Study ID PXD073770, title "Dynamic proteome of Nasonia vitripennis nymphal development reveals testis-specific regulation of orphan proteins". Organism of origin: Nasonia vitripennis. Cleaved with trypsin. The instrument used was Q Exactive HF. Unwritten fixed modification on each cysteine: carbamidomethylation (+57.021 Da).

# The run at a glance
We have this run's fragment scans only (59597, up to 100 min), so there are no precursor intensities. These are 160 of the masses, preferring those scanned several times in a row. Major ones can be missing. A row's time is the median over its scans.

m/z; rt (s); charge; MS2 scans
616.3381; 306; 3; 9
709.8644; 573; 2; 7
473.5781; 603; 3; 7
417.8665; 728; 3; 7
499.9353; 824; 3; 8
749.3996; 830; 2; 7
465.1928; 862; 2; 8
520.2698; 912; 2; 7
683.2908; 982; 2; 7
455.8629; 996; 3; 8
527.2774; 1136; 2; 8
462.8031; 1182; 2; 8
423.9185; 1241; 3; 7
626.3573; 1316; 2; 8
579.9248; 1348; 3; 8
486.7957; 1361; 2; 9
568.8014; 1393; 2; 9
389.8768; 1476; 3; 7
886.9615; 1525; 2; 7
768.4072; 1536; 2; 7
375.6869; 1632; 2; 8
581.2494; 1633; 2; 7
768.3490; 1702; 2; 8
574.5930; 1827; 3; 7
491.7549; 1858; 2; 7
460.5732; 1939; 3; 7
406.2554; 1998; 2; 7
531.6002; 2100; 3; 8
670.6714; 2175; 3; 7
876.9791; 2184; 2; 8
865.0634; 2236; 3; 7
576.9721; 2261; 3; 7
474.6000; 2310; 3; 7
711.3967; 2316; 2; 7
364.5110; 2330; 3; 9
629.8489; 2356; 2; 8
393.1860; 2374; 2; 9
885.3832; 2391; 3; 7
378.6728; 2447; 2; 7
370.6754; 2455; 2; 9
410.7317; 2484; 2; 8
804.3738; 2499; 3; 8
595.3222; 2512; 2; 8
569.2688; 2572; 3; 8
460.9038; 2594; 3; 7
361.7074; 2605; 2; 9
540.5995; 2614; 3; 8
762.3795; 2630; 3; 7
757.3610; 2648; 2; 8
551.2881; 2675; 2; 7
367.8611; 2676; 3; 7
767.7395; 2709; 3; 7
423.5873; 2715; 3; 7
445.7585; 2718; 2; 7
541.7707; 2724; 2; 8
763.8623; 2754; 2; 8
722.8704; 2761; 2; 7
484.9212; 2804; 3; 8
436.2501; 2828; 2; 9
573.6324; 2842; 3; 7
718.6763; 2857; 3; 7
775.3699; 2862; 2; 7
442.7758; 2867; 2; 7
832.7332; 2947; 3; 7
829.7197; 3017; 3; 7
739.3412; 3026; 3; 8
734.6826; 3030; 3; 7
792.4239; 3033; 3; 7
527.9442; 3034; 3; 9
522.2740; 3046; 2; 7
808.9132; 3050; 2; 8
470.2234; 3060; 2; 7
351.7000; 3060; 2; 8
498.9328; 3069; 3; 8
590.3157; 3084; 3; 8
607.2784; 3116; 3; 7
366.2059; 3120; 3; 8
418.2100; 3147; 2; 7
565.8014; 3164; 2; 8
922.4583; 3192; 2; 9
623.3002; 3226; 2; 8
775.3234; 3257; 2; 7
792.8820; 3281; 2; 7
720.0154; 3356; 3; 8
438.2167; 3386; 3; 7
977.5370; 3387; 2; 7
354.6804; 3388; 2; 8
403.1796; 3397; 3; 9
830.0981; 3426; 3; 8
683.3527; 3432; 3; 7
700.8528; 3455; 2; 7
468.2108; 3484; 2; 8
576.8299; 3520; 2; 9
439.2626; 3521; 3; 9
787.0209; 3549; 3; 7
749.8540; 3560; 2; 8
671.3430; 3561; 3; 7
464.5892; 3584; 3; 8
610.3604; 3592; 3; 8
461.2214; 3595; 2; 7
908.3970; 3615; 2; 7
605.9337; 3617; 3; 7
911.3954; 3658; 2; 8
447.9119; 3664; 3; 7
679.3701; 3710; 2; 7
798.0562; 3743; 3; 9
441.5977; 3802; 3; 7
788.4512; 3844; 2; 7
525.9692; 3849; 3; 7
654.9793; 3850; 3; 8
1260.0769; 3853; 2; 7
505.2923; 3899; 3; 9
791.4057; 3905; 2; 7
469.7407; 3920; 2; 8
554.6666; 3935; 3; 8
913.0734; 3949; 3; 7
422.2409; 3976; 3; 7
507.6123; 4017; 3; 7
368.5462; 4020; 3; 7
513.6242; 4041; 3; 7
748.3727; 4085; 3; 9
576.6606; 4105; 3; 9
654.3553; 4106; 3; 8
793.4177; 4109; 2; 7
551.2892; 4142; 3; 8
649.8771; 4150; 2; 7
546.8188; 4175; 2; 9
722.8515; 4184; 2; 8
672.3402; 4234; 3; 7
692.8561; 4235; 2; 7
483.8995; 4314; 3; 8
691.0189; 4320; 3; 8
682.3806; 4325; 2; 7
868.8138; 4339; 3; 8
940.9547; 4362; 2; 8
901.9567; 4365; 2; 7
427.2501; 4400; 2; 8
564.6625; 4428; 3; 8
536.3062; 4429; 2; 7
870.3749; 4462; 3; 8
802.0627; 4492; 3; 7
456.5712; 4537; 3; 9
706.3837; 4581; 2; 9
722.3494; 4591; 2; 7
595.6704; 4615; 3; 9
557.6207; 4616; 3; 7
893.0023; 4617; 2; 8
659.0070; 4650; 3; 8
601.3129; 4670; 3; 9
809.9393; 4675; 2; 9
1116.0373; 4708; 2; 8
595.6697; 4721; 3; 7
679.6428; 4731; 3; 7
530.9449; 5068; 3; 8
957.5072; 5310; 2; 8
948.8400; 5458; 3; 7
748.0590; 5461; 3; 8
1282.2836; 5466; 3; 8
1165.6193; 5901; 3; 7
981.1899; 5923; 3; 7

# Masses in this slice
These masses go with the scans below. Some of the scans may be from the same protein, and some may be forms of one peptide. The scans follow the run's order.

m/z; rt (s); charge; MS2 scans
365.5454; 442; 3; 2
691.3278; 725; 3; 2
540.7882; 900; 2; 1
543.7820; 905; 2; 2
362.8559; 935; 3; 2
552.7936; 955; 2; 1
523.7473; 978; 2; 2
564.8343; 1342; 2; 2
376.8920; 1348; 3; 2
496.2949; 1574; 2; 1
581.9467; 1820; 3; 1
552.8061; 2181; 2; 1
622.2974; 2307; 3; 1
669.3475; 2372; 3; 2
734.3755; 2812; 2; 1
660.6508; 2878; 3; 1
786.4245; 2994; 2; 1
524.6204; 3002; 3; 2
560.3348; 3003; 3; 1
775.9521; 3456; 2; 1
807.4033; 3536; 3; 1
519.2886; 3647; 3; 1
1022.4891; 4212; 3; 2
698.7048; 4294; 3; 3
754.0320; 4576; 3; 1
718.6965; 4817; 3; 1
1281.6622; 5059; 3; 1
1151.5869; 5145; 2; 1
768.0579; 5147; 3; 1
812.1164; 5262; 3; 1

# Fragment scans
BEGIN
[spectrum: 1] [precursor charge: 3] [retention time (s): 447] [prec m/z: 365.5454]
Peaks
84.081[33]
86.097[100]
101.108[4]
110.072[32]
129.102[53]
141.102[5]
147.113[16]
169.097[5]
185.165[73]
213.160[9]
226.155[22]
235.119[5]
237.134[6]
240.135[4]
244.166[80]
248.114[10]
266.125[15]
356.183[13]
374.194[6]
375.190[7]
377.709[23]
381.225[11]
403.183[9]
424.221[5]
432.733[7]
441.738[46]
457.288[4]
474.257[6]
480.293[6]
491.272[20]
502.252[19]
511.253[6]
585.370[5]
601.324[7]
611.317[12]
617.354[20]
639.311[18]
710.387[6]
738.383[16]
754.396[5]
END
Assignment: LVGAHHVHPK [0.99]
Peak assignments:
- immonium K-NH3, 84.081
- immonium L/I, 86.097
- immonium K, 101.108
- immonium H, 110.072
- y1-H2O, 129.102
- y1, 147.113
- a2, 185.165
- b2, 213.160
- y2-H2O, 226.155
- HP internal, 235.119
- HV internal, 237.134
- y2, 244.166
- GAH internal, 266.125
- HHV internal, 374.194
- y6^2+, 377.709
- y3, 381.225
- GAHH internal, 403.183
- y8^2+, 441.738
- y4, 480.293
- y9^2+, 491.272
- HHVH internal, 511.253
- y5, 617.354

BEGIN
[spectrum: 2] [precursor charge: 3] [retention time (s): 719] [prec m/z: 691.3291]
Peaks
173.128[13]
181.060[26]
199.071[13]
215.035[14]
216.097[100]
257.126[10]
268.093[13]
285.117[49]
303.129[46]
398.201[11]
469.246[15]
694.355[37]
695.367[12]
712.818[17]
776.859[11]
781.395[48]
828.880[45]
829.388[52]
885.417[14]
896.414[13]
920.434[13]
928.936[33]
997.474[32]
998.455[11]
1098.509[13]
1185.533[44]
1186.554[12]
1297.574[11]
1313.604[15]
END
Assignment: SQSISQQQSTTDSPQHQGK [0.99]
Peak assignments:
- b2-NH3, 199.071
- b2, 216.097
- b3-H2O, 285.117
- b3, 303.129
- b4-H2O, 398.201
- y4, 469.246
- y6, 694.355
- y13-NH3^2+, 712.818
- y14-NH3^2+, 776.859
- y7, 781.395
- y15^2+, 828.880
- y15^2+ iso1, 829.388
- y16^2+, 885.417
- y8, 896.414
- y17-NH3^2+, 920.434
- y17^2+, 928.936
- y9, 997.474
- y10, 1098.509
- y11, 1185.533
- y12, 1313.604

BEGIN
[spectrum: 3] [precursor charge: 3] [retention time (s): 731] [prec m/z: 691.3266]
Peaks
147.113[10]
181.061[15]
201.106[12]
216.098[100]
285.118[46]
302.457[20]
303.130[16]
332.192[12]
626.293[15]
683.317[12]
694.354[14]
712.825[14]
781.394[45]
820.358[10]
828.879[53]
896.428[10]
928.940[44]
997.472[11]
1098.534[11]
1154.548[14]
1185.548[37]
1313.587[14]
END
The same precursor as scan 2 and at about the same time. The peaks in common include that scan's y6, y7, y8, y9, y11, y12, y15^2+ and y17^2+.
Assignment: SQSISQQQSTTDSPQHQGK [0.99]
Peak assignments:
- y1, 147.113
- b2, 216.098
- b3-H2O, 285.118
- b3, 303.130
- y3, 332.192
- y6, 694.354
- y13-NH3^2+, 712.825
- y7, 781.394
- y15-NH3^2+, 820.358
- y15^2+, 828.879
- y8, 896.428
- y17^2+, 928.940
- y9, 997.472
- y11, 1185.548
- y12, 1313.587

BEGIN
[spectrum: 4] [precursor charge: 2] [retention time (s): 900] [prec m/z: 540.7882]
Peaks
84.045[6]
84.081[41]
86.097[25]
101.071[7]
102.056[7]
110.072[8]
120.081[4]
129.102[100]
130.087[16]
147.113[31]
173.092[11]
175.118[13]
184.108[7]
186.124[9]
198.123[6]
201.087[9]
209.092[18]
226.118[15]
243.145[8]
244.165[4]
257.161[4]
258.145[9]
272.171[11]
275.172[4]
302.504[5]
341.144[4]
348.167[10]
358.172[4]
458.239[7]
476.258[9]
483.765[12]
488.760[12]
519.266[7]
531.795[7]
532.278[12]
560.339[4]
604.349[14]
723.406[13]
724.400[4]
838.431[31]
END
Assignment: NKDYATLQK [0.99]
Peak assignments:
- immonium Q-NH3, 84.045
- immonium K-NH3, 84.081
- immonium L/I, 86.097
- immonium Q, 101.071
- y1-H2O, 129.102
- y1-NH3, 130.087
- y1, 147.113
- b2-NH3, 226.118
- b2, 243.145
- y2-H2O, 257.161
- y2-NH3, 258.145
- y2, 275.172
- b3-NH3, 341.144
- b3, 358.172
- y8^2+, 483.765
- parent-NH3^2+, 532.278
- y5, 560.339
- y6, 723.406
- y7, 838.431

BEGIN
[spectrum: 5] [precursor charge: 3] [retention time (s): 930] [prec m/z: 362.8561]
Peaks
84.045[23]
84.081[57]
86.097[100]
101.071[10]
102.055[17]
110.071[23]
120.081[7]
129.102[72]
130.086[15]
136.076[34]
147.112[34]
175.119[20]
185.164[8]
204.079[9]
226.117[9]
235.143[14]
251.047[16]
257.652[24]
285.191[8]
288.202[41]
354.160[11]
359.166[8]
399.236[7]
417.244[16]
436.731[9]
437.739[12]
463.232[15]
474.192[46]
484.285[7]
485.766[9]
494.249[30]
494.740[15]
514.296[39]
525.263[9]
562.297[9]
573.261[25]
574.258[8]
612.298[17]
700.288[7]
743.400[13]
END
Assignment: VDRSDPELR [0.99]
Peak assignments:
- immonium E-H2O, 84.045
- immonium L/I, 86.097
- immonium E, 102.055
- y1, 175.119
- y4^2+, 257.652
- y2, 288.202
- DRS internal, 359.166
- y3-H2O, 399.236
- y3, 417.244
- y7^2+, 436.731
- DRSD internal, 474.192
- y8^2+, 494.249
- y4, 514.296
- b5, 573.261
- y5-NH3, 612.298

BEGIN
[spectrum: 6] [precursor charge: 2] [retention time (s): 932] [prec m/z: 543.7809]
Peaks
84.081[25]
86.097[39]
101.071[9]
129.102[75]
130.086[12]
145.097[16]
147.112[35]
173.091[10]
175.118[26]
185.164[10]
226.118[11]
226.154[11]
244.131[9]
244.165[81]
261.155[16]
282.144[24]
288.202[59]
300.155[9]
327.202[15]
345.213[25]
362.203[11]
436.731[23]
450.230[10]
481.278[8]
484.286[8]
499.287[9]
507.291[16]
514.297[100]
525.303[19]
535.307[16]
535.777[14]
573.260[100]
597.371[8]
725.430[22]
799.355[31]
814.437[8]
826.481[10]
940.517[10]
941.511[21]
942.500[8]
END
Same neutral mass as scan 5, in a different charge state and at about the same time. Shared peaks include that scan's b5, y1, y2, y4 and y7^2+.
Assignment: VDRSDPELR [0.99]
Peak assignments:
- immonium L/I, 86.097
- y1, 175.118
- y2, 288.202
- y7^2+, 436.731
- y4, 514.297
- b5, 573.260
- b7, 799.355
Likely also present: VIRDLQTNK, 2+, precursor 543.82. Ions: y1 147.112, y2 261.155, y3 362.203, b4 484.286, b5 597.371, b6 725.430, b7 826.481, b8 940.517

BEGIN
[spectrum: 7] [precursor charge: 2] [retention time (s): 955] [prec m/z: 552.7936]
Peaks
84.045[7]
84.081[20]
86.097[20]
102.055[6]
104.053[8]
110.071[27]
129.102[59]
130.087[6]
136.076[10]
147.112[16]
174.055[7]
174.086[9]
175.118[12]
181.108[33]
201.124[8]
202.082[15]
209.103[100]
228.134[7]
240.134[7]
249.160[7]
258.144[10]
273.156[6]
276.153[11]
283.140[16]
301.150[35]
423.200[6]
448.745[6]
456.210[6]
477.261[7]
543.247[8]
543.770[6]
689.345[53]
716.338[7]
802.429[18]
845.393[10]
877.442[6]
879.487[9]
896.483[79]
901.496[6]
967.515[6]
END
Assignment: HAPETPTPVR [0.90]
Peak assignments:
- immonium E-H2O, 84.045
- immonium E, 102.055
- immonium H, 110.071
- y1, 175.118
- a2, 181.108
- b2, 209.103
- y8^2+, 448.745
- b7-H2O, 716.338
- y8, 896.483
- y9, 967.515

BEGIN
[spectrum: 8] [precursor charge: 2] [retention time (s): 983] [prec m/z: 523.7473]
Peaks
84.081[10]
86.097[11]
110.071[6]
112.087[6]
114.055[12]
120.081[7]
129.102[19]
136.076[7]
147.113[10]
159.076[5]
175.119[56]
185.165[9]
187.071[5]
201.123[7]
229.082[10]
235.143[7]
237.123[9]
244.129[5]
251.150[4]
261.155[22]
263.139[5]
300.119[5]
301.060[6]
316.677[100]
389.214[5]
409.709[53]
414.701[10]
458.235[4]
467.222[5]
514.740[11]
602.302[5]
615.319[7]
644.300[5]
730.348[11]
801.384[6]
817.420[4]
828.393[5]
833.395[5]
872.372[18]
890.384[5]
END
Assignment: [Acetyl]-ADADSRVDR [0.99]
Peak assignments:
- immonium R-NH3, 112.087
- b1, 114.055
- DA-CO internal, 159.076
- y1, 175.119
- DA internal, 187.071
- b2, 229.082
- b3, 300.119
- y5^2+, 316.677
- y3, 389.214
- y7^2+, 409.709
- DSRV internal, 458.235
- y8^2+, 467.222
- parent-H2O^2+, 514.740
- y5-NH3, 615.319
- y6-NH3, 730.348
- y7-NH3, 801.384
- b8, 872.372

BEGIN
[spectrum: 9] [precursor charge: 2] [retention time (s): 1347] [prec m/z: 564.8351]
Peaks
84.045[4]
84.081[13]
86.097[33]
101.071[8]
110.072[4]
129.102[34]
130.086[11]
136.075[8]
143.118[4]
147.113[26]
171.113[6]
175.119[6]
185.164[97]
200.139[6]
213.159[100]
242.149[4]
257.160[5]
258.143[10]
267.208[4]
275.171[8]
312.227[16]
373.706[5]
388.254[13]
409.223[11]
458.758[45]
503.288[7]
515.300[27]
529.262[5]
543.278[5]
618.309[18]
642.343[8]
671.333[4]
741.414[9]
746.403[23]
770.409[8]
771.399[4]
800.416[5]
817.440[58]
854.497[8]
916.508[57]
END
Assignment: VLVAKDDIQK [0.99]
Peak assignments:
- immonium Q-NH3, 84.045
- immonium K-NH3, 84.081
- immonium L/I, 86.097
- immonium Q, 101.071
- y1-H2O, 129.102
- y1-NH3, 130.086
- VA-CO internal, 143.118
- y1, 147.113
- VA internal, 171.113
- a2, 185.164
- AK internal, 200.139
- b2, 213.159
- IQ internal, 242.149
- y2-H2O, 257.160
- y2-NH3, 258.143
- y2, 275.171
- b3, 312.227
- y6^2+, 373.706
- y3, 388.254
- y7^2+, 409.223
- y8^2+, 458.758
- y9^2+, 515.300
- y5, 618.309
- b7, 741.414
- y6, 746.403
- y7-NH3, 800.416
- y7, 817.440
- b8, 854.497
- y8, 916.508

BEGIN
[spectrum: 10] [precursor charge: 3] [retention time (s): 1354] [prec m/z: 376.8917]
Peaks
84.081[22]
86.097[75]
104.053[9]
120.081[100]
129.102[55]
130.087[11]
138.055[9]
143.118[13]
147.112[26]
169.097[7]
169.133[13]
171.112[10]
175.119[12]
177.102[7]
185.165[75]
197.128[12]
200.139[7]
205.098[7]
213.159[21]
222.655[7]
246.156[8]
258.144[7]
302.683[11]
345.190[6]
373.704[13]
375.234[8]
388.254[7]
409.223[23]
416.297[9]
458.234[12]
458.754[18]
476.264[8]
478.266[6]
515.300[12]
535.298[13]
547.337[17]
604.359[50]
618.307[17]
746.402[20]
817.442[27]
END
The same neutral mass as scan 9, in a different charge state and at about the same time. Shared peaks include scan 9's y3, y5, y6, y6^2+, y7, y7^2+, y8^2+ and y9^2+.
Assignment: VLVAKDDIQK [0.99]
Peak assignments:
- immonium K-NH3, 84.081
- immonium L/I, 86.097
- y1-H2O, 129.102
- y1-NH3, 130.087
- VA-CO internal, 143.118
- y1, 147.112
- VA internal, 171.112
- a2, 185.165
- AK internal, 200.139
- b2, 213.159
- y2-NH3, 258.144
- y6^2+, 373.704
- y3, 388.254
- y7^2+, 409.223
- y8^2+, 458.754
- y9^2+, 515.300
- y5, 618.307
- y6, 746.402
- y7, 817.442

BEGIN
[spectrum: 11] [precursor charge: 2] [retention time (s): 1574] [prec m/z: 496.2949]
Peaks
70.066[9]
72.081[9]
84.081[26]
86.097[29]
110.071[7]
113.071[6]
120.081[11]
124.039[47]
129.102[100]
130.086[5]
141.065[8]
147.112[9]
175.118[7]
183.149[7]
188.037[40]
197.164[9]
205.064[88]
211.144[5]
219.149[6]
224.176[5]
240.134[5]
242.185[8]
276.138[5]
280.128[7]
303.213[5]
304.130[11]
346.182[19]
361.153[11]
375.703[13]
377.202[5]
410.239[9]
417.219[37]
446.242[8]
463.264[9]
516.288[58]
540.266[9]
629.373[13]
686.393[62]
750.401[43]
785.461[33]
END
Assignment: KLPIYTEK [0.99]
Peak assignments:
- immonium P, 70.066
- immonium K-NH3, 84.081
- immonium L/I, 86.097
- y1-H2O, 129.102
- y1-NH3, 130.086
- y1, 147.112
- b2-H2O, 224.176
- b2, 242.185
- y6^2+, 375.703
- y3, 377.202
- y4, 540.266
- y6, 750.401
Likely also present: GM[Oxidation]VGIVAGGGR, 2+, precursor 495.26. Ions: y1 175.118, b2 205.064, b3 304.130, y4 346.182, b4 361.153, y5 417.219, y6 516.288, y7 629.373, y8 686.393, y9 785.461

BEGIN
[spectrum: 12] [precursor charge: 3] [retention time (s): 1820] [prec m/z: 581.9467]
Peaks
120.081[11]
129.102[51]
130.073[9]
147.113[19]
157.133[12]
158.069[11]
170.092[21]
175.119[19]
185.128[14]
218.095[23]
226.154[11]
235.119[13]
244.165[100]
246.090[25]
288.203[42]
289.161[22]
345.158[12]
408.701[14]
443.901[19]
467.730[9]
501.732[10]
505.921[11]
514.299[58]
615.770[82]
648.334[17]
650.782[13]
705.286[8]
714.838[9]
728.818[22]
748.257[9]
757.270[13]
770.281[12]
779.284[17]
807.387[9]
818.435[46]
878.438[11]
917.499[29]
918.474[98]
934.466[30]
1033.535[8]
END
Compared with scan 6, the neutral mass is about 657.27 Da heavier. Recurring here: that scan's y1, y2 and y4.
Assignment: [Acetyl]-ADADSRVDRSDPELR [0.60]
Peak assignments:
- y1, 175.119
- y2, 288.203
- y13^3+, 505.921
- y4, 514.299
- b11^2+, 615.770
- b13^2+, 728.818

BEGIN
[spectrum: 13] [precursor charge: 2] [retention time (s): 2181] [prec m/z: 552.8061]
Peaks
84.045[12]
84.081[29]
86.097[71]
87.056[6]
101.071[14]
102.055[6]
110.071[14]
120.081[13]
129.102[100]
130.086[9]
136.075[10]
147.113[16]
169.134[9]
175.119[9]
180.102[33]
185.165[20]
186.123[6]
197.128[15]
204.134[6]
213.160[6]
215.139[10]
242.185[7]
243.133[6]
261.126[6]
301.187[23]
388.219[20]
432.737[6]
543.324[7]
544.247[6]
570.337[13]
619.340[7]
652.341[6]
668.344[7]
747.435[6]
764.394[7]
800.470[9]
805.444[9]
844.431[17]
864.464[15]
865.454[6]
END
Assignment: VLQYNVPSGK [0.99]
Peak assignments:
- immonium Q-NH3, 84.045
- immonium K-NH3, 84.081
- immonium L/I, 86.097
- immonium N, 87.056
- immonium Q, 101.071
- y1-H2O, 129.102
- y1-NH3, 130.086
- immonium Y, 136.075
- y1, 147.113
- a2, 185.165
- y2-H2O, 186.123
- y2, 204.134
- b2, 213.160
- y4, 388.219
- y7, 764.394

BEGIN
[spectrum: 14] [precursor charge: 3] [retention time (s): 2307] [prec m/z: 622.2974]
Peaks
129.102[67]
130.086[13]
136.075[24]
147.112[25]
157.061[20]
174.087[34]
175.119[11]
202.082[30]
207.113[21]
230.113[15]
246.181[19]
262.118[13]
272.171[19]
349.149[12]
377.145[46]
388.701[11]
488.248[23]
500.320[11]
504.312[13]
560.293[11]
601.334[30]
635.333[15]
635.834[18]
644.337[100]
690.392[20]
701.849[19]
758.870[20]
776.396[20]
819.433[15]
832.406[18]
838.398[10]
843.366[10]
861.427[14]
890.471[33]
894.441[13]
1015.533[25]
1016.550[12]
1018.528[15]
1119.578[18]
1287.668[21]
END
Assignment: NSFNDPATQAEWTQKK [0.99]
Peak assignments:
- y1-H2O, 129.102
- y1-NH3, 130.086
- y1, 147.112
- a2, 174.087
- b2, 202.082
- TQ internal, 230.113
- FN internal, 262.118
- b3, 349.149
- FND internal, 377.145
- y4, 504.312
- y9^2+, 560.293
- y11-H2O^2+, 635.333
- y11-H2O^2+ iso1, 635.834
- y11^2+, 644.337
- y5, 690.392
- y12^2+, 701.849
- y13^2+, 758.870
- y6, 819.433
- y14^2+, 832.406
- y7, 890.471
- y8, 1018.528
- y9, 1119.578
- y11, 1287.668

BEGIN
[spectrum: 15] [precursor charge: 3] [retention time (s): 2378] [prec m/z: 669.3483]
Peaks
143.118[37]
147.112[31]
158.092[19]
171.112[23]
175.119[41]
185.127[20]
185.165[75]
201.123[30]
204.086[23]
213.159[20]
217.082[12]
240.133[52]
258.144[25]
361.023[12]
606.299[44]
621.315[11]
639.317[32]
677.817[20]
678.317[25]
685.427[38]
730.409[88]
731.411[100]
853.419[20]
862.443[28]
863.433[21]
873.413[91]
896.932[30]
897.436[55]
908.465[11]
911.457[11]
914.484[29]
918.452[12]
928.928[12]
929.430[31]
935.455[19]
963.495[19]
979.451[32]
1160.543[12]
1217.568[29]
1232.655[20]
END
Assignment: KVLEECYGINDPEKIAK [0.70]
Peak assignments:
- y1, 147.112
- y2-NH3, 201.123
- y6, 685.427
- y8, 914.484
- b8, 979.451

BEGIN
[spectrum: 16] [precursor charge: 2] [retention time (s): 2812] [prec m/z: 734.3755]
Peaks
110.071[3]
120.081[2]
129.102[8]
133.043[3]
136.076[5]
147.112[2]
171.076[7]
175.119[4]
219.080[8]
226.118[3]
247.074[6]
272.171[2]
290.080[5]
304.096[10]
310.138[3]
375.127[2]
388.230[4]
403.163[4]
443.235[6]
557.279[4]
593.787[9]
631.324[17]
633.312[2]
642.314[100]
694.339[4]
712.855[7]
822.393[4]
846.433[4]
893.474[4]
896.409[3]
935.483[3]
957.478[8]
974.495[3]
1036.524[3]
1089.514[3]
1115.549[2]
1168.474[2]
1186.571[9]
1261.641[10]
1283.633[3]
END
Assignment: LAPPDQLTEDNVR [0.99]
Peak assignments:
- y1, 175.119
- PPD internal, 310.138
- y3, 388.230
- y10^2+, 593.787
- y11-H2O^2+, 633.312
- y11^2+, 642.314
- y7, 846.433
- y8, 974.495
- y9, 1089.514
- y10, 1186.571
- y11, 1283.633
Likely also present: DMGACEIYPQTIQHNPNGR, 3+, precursor 734.33. Ions: b2 247.074, b3 304.096, y4 443.235, y5 557.279, y6 694.339, y7 822.393, y8 935.483, y9 1036.524, y11 1261.641

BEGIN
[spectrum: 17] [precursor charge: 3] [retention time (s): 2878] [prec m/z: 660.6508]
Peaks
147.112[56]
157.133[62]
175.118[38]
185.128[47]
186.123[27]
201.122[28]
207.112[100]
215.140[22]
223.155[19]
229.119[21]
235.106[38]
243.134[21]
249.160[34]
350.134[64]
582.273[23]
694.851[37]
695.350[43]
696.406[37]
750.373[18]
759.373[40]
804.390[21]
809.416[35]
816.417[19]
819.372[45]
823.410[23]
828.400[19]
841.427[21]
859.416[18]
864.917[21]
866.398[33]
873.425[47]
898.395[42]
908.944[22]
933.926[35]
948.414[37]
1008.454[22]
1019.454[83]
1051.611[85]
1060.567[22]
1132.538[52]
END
Assignment: YADLEAGKIAEGNCEALR [0.90]
Peak assignments:
- IA-CO internal, 157.133
- y1, 175.118
- IA internal, 185.128
- GK internal, 186.123
- DL-CO internal, 201.122
- a2, 207.112
- LE-CO internal, 215.140
- DL internal, 229.119
- b2, 235.106
- LE internal, 243.134
- b3, 350.134
- y13^2+, 694.851
- y13^2+ iso1, 695.350
- y14^2+, 759.373
- y7, 819.372
- y16-NH3^2+, 864.917
- y16^2+, 873.425
- y17^2+, 908.944
- y8, 948.414
- y9, 1019.454
- y10, 1132.538

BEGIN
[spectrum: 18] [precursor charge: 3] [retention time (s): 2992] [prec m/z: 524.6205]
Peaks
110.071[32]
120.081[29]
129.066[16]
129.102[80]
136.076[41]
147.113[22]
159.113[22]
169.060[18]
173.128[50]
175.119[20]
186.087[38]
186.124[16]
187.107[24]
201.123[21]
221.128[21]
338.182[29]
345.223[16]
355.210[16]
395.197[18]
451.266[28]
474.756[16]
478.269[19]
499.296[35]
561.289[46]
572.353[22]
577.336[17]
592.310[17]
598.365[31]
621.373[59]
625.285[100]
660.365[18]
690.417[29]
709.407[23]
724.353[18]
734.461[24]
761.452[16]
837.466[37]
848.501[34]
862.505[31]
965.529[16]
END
Assignment: ISHLLGLNVTEM[Oxidation]TK [0.99]
Peak assignments:
- immonium H, 110.071
- y1-H2O, 129.102
- y1, 147.113
- a2, 173.128
- b2, 201.123
- b3, 338.182
- y3, 395.197
- b4, 451.266
- y5-CH4SO, 561.289
- b6, 621.373
- y5, 625.285
- y6, 724.353
- b7, 734.461
- b8, 848.501

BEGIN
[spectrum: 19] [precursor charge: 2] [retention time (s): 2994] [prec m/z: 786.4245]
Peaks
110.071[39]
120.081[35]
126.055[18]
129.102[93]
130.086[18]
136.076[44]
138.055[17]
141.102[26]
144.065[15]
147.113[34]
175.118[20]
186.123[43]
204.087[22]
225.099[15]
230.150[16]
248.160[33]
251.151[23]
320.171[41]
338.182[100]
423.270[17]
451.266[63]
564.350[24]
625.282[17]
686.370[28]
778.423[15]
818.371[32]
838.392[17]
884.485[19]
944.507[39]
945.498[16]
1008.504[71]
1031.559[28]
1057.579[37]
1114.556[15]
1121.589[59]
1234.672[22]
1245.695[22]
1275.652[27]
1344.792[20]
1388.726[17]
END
Same neutral mass as scan 18, in a different charge state and at about the same time. Recurring here: scan 18's b3, b4, y1 and y5.
Assignment: ISHLLGLNVTEM[Oxidation]TK [0.99]
Peak assignments:
- immonium H, 110.071
- y1-H2O, 129.102
- y1-NH3, 130.086
- y1, 147.113
- SH internal, 225.099
- y2-H2O, 230.150
- y2, 248.160
- HL internal, 251.151
- b3-H2O, 320.171
- b3, 338.182
- a4, 423.270
- b4, 451.266
- b5, 564.350
- y5, 625.282
- y12^2+, 686.370
- y7, 838.392
- y9-CH4SO, 944.507
- y9, 1008.504
- y10, 1121.589
- y11, 1234.672

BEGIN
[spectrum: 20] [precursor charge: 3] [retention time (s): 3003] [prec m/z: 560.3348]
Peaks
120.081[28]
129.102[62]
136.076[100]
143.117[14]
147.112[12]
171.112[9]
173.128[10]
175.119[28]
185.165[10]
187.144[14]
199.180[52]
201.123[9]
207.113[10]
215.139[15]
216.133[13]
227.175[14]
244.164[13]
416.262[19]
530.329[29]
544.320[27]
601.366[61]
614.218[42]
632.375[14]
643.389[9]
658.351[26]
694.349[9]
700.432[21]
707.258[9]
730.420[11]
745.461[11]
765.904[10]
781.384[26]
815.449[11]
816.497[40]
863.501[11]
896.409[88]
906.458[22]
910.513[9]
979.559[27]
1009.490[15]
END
Assignment: KVIQYLAYVAASKPK [0.99]
Peak assignments:
- y1-H2O, 129.102
- immonium Y, 136.076
- y1, 147.112
- y2, 244.164
- y5, 530.329
- y6, 601.366
- b5, 632.375
- y7, 700.432
- b6, 745.461
- b7, 816.497
- y8, 863.501
- b8, 979.559

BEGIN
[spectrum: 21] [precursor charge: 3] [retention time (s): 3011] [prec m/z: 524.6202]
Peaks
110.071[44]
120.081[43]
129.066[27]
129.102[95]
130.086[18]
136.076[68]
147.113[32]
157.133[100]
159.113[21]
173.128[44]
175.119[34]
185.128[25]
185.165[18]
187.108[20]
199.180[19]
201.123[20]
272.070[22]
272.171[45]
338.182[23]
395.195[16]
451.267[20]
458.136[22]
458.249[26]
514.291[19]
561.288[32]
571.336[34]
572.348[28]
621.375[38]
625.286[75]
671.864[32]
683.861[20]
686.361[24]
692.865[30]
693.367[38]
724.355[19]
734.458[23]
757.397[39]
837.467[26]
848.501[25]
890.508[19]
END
The same precursor as scan 18 and at about the same time. Recurring here: that scan's b4, b6, b7, b8, y1, y3, y5 and y6.
Assignment: ISHLLGLNVTEM[Oxidation]TK [0.99]
Peak assignments:
- immonium H, 110.071
- y1-H2O, 129.102
- y1-NH3, 130.086
- y1, 147.113
- a2, 173.128
- b2, 201.123
- b3, 338.182
- y3, 395.195
- b4, 451.267
- y10^2+, 561.288
- b6, 621.375
- y5, 625.286
- y12^2+, 686.361
- y6, 724.355
- b7, 734.458
- b8, 848.501

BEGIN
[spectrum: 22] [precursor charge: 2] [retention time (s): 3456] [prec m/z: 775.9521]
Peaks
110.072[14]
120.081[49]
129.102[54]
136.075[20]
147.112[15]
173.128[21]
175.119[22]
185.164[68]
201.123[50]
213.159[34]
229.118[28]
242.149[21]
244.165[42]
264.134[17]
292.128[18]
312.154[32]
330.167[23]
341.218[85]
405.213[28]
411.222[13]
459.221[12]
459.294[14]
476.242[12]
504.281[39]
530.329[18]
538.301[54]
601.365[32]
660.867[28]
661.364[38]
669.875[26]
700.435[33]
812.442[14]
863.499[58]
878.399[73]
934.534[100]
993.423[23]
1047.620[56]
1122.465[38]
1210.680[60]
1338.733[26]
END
Compared with scan 20, this peptide measures about 128.09 Da lighter. Recurring here: that scan's y1, y2, y5, y6, y7 and y8. Moved by the same mass: that scan's b5 to 504.281 (b4 here).
Assignment: VIQYLAYVAASKPK [0.99]
Peak assignments:
- y1-H2O, 129.102
- immonium Y, 136.075
- y1, 147.112
- a2, 185.164
- b2, 213.159
- IQ internal, 242.149
- y2, 244.165
- QY-CO internal, 264.134
- QY internal, 292.128
- b3, 341.218
- IQY internal, 405.213
- y4, 459.294
- b4, 504.281
- y5, 530.329
- y6, 601.365
- y12-H2O^2+, 660.867
- y12-NH3^2+, 661.364
- y12^2+, 669.875
- y7, 700.435
- y8, 863.499
- y9, 934.534
- y10, 1047.620
- y11, 1210.680
- y12, 1338.733

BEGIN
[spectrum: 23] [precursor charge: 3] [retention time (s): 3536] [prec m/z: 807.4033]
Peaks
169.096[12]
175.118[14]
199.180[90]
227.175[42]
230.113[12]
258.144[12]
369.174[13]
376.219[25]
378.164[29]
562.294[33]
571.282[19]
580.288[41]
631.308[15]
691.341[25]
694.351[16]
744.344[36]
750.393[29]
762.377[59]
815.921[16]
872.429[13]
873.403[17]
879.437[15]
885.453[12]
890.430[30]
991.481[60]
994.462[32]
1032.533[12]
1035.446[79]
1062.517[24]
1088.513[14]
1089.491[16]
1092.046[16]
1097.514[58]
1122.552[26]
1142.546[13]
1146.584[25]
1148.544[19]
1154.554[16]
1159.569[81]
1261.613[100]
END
Assignment: ILSVDRNSFNDPATQAEWTQK [0.99]
Peak assignments:
- PA internal, 169.096
- a2, 199.180
- b2, 227.175
- TQ internal, 230.113
- y2-NH3, 258.144
- y3, 376.219
- y4, 562.294
- y10-H2O^2+, 571.282
- y10^2+, 580.288
- b11^2+, 631.308
- y5, 691.341
- y6, 762.377
- y7-H2O, 872.429
- y7-NH3, 873.403
- y7, 890.430
- y8, 991.481
- b9, 1032.533
- y9, 1062.517
- y19-H2O^2+, 1088.513
- y19^2+, 1097.514
- y10-NH3, 1142.546
- b10, 1146.584
- y10, 1159.569
- b11, 1261.613
Likely also present: DVYIKDEPAFPYR, 2+, precursor 806.91. Ions: y1 175.118, b3 378.164, y6 750.393, y7 879.437, y8 994.462, y9 1122.552

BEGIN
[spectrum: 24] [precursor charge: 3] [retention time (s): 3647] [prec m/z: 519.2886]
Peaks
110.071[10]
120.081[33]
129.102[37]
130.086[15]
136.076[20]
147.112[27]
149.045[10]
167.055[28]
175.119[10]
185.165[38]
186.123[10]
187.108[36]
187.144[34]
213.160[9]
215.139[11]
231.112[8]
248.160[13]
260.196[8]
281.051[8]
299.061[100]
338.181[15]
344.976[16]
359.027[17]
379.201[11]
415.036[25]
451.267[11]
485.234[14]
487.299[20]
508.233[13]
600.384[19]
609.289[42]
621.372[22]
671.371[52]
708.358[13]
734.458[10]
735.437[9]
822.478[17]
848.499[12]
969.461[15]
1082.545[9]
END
Compared with scan 19, the neutral mass is about 15.99 Da lighter. The peaks in common include scan 19's b3, b4, y1 and y2. Shifted by that mass: that scan's y5 to 609.289.
Assignment: ISHLLGLNVTEMTK [0.99]
Peak assignments:
- immonium H, 110.071
- y1-H2O, 129.102
- y1-NH3, 130.086
- y1, 147.112
- y2, 248.160
- b3, 338.181
- y3, 379.201
- b4, 451.267
- y5, 609.289
- b6, 621.372
- y6, 708.358
- b7, 734.458
- b8, 848.499

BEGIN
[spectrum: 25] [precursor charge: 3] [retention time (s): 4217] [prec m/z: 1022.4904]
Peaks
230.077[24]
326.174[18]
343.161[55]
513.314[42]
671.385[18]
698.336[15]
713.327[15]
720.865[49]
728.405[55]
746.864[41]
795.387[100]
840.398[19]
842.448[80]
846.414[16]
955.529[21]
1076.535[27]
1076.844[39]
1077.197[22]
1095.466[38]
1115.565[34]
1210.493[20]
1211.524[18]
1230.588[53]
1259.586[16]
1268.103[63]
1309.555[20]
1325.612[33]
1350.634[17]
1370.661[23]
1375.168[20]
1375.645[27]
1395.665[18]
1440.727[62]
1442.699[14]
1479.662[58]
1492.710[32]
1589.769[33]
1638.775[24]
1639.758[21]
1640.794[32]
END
Assignment: unidentified

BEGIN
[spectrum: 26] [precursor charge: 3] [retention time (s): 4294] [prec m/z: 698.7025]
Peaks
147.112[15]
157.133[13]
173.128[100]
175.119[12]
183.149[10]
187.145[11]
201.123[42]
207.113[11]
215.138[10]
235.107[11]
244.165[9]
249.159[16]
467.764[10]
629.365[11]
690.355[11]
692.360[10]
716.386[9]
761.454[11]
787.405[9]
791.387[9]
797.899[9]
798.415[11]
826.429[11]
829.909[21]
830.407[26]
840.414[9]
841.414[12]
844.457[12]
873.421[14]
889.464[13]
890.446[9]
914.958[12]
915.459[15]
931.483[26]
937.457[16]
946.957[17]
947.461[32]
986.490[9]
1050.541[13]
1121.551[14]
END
Assignment: TFHIFYQLLSGASPEQKK [0.90]
Peak assignments:
- y1, 147.112
- y5, 629.365
- y6, 716.386
- b6-H2O, 791.387
- y14^2+, 798.415
- y8-H2O, 826.429
- y8, 844.457
- y9, 931.483
- b7, 937.457
- b8, 1050.541

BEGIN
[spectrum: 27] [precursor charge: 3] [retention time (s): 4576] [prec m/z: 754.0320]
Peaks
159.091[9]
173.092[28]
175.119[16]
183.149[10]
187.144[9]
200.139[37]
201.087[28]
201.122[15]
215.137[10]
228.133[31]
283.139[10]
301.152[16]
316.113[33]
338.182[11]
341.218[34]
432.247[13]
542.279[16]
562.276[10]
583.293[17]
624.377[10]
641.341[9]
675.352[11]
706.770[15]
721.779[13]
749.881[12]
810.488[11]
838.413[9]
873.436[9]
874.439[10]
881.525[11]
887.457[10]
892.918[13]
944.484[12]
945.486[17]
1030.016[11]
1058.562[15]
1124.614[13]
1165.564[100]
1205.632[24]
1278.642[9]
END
Assignment: AEDMAELTCLNEASVLHNLK at M+2 [0.90]
Peak assignments:
- a2, 173.092
- b2, 201.087
- b3, 316.113
- y5, 624.377
- y13^2+, 749.881
- y7, 810.488
- y8, 881.525
- y10, 1124.614

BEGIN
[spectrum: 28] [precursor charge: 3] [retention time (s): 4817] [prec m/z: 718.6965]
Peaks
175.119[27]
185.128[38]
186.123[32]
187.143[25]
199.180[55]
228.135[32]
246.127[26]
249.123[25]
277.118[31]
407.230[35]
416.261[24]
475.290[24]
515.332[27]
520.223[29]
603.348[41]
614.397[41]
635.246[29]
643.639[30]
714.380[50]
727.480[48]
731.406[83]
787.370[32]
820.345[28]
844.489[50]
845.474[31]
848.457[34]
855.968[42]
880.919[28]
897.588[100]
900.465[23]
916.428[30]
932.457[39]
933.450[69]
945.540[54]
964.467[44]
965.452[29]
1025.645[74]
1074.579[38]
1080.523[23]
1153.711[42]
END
Assignment: GKPCYVDLFETLQQNTLK [0.90]
Peak assignments:
- b2, 186.123
- y4, 475.290
- PCYV internal, 520.223
- y5, 603.348
- PCYVD internal, 635.246
- y6-NH3, 714.380
- y6, 731.406
- y7, 844.489
- b8-NH3, 916.428
- b8, 933.450
- y8, 945.540
- y9, 1074.579
- b9, 1080.523
Likely also present: ALVQQGLIVVGLAR, 2+, precursor 718.95. Ions: y1 175.119, b2 185.128, y4 416.261, y5 515.332, y6 614.397, y7 727.480, y9 897.588, y10 1025.645, y11 1153.711

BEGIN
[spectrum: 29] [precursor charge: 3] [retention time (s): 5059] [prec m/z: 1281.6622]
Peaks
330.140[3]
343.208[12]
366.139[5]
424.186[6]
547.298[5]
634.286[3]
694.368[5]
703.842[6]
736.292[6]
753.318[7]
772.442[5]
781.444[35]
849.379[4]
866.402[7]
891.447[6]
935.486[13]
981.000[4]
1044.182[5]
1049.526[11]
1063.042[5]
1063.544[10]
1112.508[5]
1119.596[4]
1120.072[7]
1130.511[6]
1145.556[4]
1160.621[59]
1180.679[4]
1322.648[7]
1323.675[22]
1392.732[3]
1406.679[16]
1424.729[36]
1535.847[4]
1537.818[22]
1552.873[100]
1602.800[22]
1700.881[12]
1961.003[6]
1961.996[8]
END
Assignment: KEYILEDPKLYPFLSCGALPVPGVDDAAEFASTVK at M+3 [0.60]
Peak assignments:
- y14^2+, 703.842
- b7, 891.447
- b18^2+, 1063.042
- b18^2+ iso1, 1063.544
- b11, 1392.732
- y14, 1406.679
- y16, 1602.800

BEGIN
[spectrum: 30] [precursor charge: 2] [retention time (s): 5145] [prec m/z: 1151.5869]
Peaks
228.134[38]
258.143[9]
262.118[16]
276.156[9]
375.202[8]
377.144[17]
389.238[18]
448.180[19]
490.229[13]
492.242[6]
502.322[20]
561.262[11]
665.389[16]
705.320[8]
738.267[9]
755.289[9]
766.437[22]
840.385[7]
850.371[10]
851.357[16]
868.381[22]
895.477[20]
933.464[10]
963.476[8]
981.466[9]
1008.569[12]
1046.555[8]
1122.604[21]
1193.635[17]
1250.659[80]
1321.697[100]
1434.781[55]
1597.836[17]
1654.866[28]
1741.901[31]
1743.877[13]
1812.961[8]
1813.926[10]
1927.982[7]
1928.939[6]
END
Assignment: INFDASGYIAGANIETYLLEK [0.99]
Peak assignments:
- b2, 228.134
- y2-H2O, 258.143
- NF internal, 262.118
- y2, 276.156
- b3, 375.202
- NFD internal, 377.144
- y3, 389.238
- NFDA internal, 448.180
- b4, 490.229
- y4, 502.322
- b5, 561.262
- y5, 665.389
- b7, 705.320
- y6, 766.437
- a8, 840.385
- b8-H2O, 850.371
- b8-NH3, 851.357
- b8, 868.381
- y7, 895.477
- b9, 981.466
- y8, 1008.569
- y9, 1122.604
- y10, 1193.635
- y11, 1250.659
- y12, 1321.697
- y13, 1434.781
- y14, 1597.836
- y15, 1654.866
- y16, 1741.901

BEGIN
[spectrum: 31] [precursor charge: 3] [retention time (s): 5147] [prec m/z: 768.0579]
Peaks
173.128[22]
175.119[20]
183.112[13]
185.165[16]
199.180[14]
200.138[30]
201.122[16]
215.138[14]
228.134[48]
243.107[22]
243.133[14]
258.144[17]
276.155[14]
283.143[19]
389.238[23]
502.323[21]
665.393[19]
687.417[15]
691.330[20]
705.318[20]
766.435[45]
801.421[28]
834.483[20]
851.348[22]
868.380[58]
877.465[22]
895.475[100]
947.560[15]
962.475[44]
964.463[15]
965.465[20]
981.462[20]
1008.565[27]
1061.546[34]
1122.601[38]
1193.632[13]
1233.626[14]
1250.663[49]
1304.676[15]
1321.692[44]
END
Same neutral mass as scan 30, at another charge and at about the same time. Shared peaks include that scan's y5, y6, y7, y8, y9, y10, y11 and y12.
Assignment: INFDASGYIAGANIETYLLEK [0.99]
Peak assignments:
- a2, 200.138
- IE-CO internal, 215.138
- b2, 228.134
- GAN internal, 243.107
- IE internal, 243.133
- y2-H2O, 258.144
- y2, 276.155
- y3, 389.238
- y4, 502.323
- y5, 665.393
- b7, 705.318
- y6, 766.435
- b8-NH3, 851.348
- b8, 868.380
- y7-H2O, 877.465
- y7, 895.475
- b9, 981.462
- y8, 1008.565
- y9, 1122.601
- y10, 1193.632
- y11-NH3, 1233.626
- y11, 1250.663
- y12-NH3, 1304.676
- y12, 1321.692

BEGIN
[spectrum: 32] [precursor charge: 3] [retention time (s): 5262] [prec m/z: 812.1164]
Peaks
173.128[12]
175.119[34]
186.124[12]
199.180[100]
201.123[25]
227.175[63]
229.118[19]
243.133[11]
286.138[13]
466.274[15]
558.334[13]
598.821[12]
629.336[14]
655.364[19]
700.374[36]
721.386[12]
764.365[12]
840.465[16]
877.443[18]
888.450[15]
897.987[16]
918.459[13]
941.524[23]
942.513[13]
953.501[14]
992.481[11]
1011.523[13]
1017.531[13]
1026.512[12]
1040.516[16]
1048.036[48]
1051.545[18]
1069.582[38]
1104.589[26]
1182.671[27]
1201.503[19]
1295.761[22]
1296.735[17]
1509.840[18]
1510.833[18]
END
Assignment: LLLGDQDGIDVLLQQLAYYKR [0.99]
Peak assignments:
- y1, 175.119
- a2, 199.180
- ID-CO internal, 201.123
- b2, 227.175
- ID internal, 229.118
- LGD internal, 286.138
- y3, 466.274
- y4, 629.336
- y5, 700.374
- y14^2+, 840.465
- y15^2+, 897.987
- y7, 941.524
- y16-NH3^2+, 953.501
- b10, 1040.516
- y18^2+, 1048.036
- y8, 1069.582
- y19^2+, 1104.589
- y9, 1182.671
- y10, 1295.761
- y12, 1509.840
- y12 iso1, 1510.833

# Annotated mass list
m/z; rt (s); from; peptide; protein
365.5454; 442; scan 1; LVGAHHVHPK; Myosin heavy chain, non-muscle (A0A7M7PWB7)
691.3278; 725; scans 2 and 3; SQSISQQQSTTDSPQHQGK; WH1 domain-containing protein (A0A7M7G7H3)
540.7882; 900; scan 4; NKDYATLQK; WH1 domain-containing protein (A0A7M7G7H3)
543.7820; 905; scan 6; VDRSDPELR; Myosin heavy chain, non-muscle (A0A7M7PWB7)
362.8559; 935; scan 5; VDRSDPELR; Myosin heavy chain, non-muscle (A0A7M7PWB7)
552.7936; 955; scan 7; HAPETPTPVR; Beta-catenin-like protein 1 (A0A7M7LM29)
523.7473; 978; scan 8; [Acetyl]-ADADSRVDR; Myosin heavy chain, non-muscle (A0A7M7PWB7)
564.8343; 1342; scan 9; VLVAKDDIQK; Myosin heavy chain, non-muscle (A0A7M7PWB7)
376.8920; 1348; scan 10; VLVAKDDIQK; Myosin heavy chain, non-muscle (A0A7M7PWB7)
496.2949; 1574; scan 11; KLPIYTEK; Myosin heavy chain, non-muscle (A0A7M7PWB7)
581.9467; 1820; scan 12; [Acetyl]-ADADSRVDRSDPELR (uncertain); Myosin heavy chain, non-muscle (A0A7M7PWB7), if the peptide is right
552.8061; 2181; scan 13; VLQYNVPSGK; Farnesyl pyrophosphate synthase (A0A7M7QIS0)
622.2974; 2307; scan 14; NSFNDPATQAEWTQKK; Myosin heavy chain, non-muscle (A0A7M7PWB7)
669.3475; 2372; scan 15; KVLEECYGINDPEKIAK (uncertain); Farnesyl pyrophosphate synthase (A0A7M7QIS0), if the peptide is right
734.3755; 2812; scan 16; LAPPDQLTEDNVR; Farnesyl pyrophosphate synthase (A0A7M7QIS0)
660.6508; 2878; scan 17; YADLEAGKIAEGNCEALR; WH1 domain-containing protein (A0A7M7G7H3)
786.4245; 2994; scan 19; ISHLLGLNVTEM[Oxidation]TK; Myosin heavy chain, non-muscle (A0A7M7PWB7)
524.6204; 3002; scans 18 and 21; ISHLLGLNVTEM[Oxidation]TK; Myosin heavy chain, non-muscle (A0A7M7PWB7)
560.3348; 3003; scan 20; KVIQYLAYVAASKPK; Myosin heavy chain, non-muscle (A0A7M7PWB7)
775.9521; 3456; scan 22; VIQYLAYVAASKPK; Myosin heavy chain, non-muscle (A0A7M7PWB7)
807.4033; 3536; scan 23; ILSVDRNSFNDPATQAEWTQK; Myosin heavy chain, non-muscle (A0A7M7PWB7)
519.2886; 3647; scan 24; ISHLLGLNVTEMTK; Myosin heavy chain, non-muscle (A0A7M7PWB7)
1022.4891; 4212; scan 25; unknown; -
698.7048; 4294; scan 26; TFHIFYQLLSGASPEQKK; Myosin heavy chain, non-muscle (A0A7M7PWB7)
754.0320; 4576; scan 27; AEDMAELTCLNEASVLHNLK at M+2; Myosin heavy chain, non-muscle (A0A7M7PWB7)
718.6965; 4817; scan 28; GKPCYVDLFETLQQNTLK; Farnesyl pyrophosphate synthase (A0A7M7QIS0)
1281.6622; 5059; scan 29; KEYILEDPKLYPFLSCGALPVPGVDDAAEFASTVK at M+3 (uncertain); Myosin heavy chain, non-muscle (A0A7M7PWB7), if the peptide is right
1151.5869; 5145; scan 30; INFDASGYIAGANIETYLLEK; Myosin heavy chain, non-muscle (A0A7M7PWB7)
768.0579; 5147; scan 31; INFDASGYIAGANIETYLLEK; Myosin heavy chain, non-muscle (A0A7M7PWB7)
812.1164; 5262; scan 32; LLLGDQDGIDVLLQQLAYYKR; Beta-catenin-like protein 1 (A0A7M7LM29)

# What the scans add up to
- Scans 1, 5, 6, 8, 9, 10, 11, 14, 18, 19, 20, 21, 22, 23, 24, 26, 27, 30 and 31: 13 peptides of Myosin heavy chain, non-muscle (A0A7M7PWB7). These scans cover residues 2-38, 73-82, 91-110, 134-141, 194-208, 267-287, 299-316, 400-413 and 569-578 of its 2009 residues. Scans 12 and 29 may belong here too.
- Scans 2, 3, 4 and 17: 3 peptides of WH1 domain-containing protein (A0A7M7G7H3). These scans cover residues 216-234, 320-337 and 363-371 of its 428 residues.
- Scans 7 and 32: 2 peptides of Beta-catenin-like protein 1 (A0A7M7LM29). These scans cover residues 51-60 and 312-332 of its 584 residues.
- Scans 13, 16 and 28: 3 peptides of Farnesyl pyrophosphate synthase (A0A7M7QIS0). These scans cover residues 98-107, 121-133 and 199-216 of its 404 residues. Scan 15 may belong here too.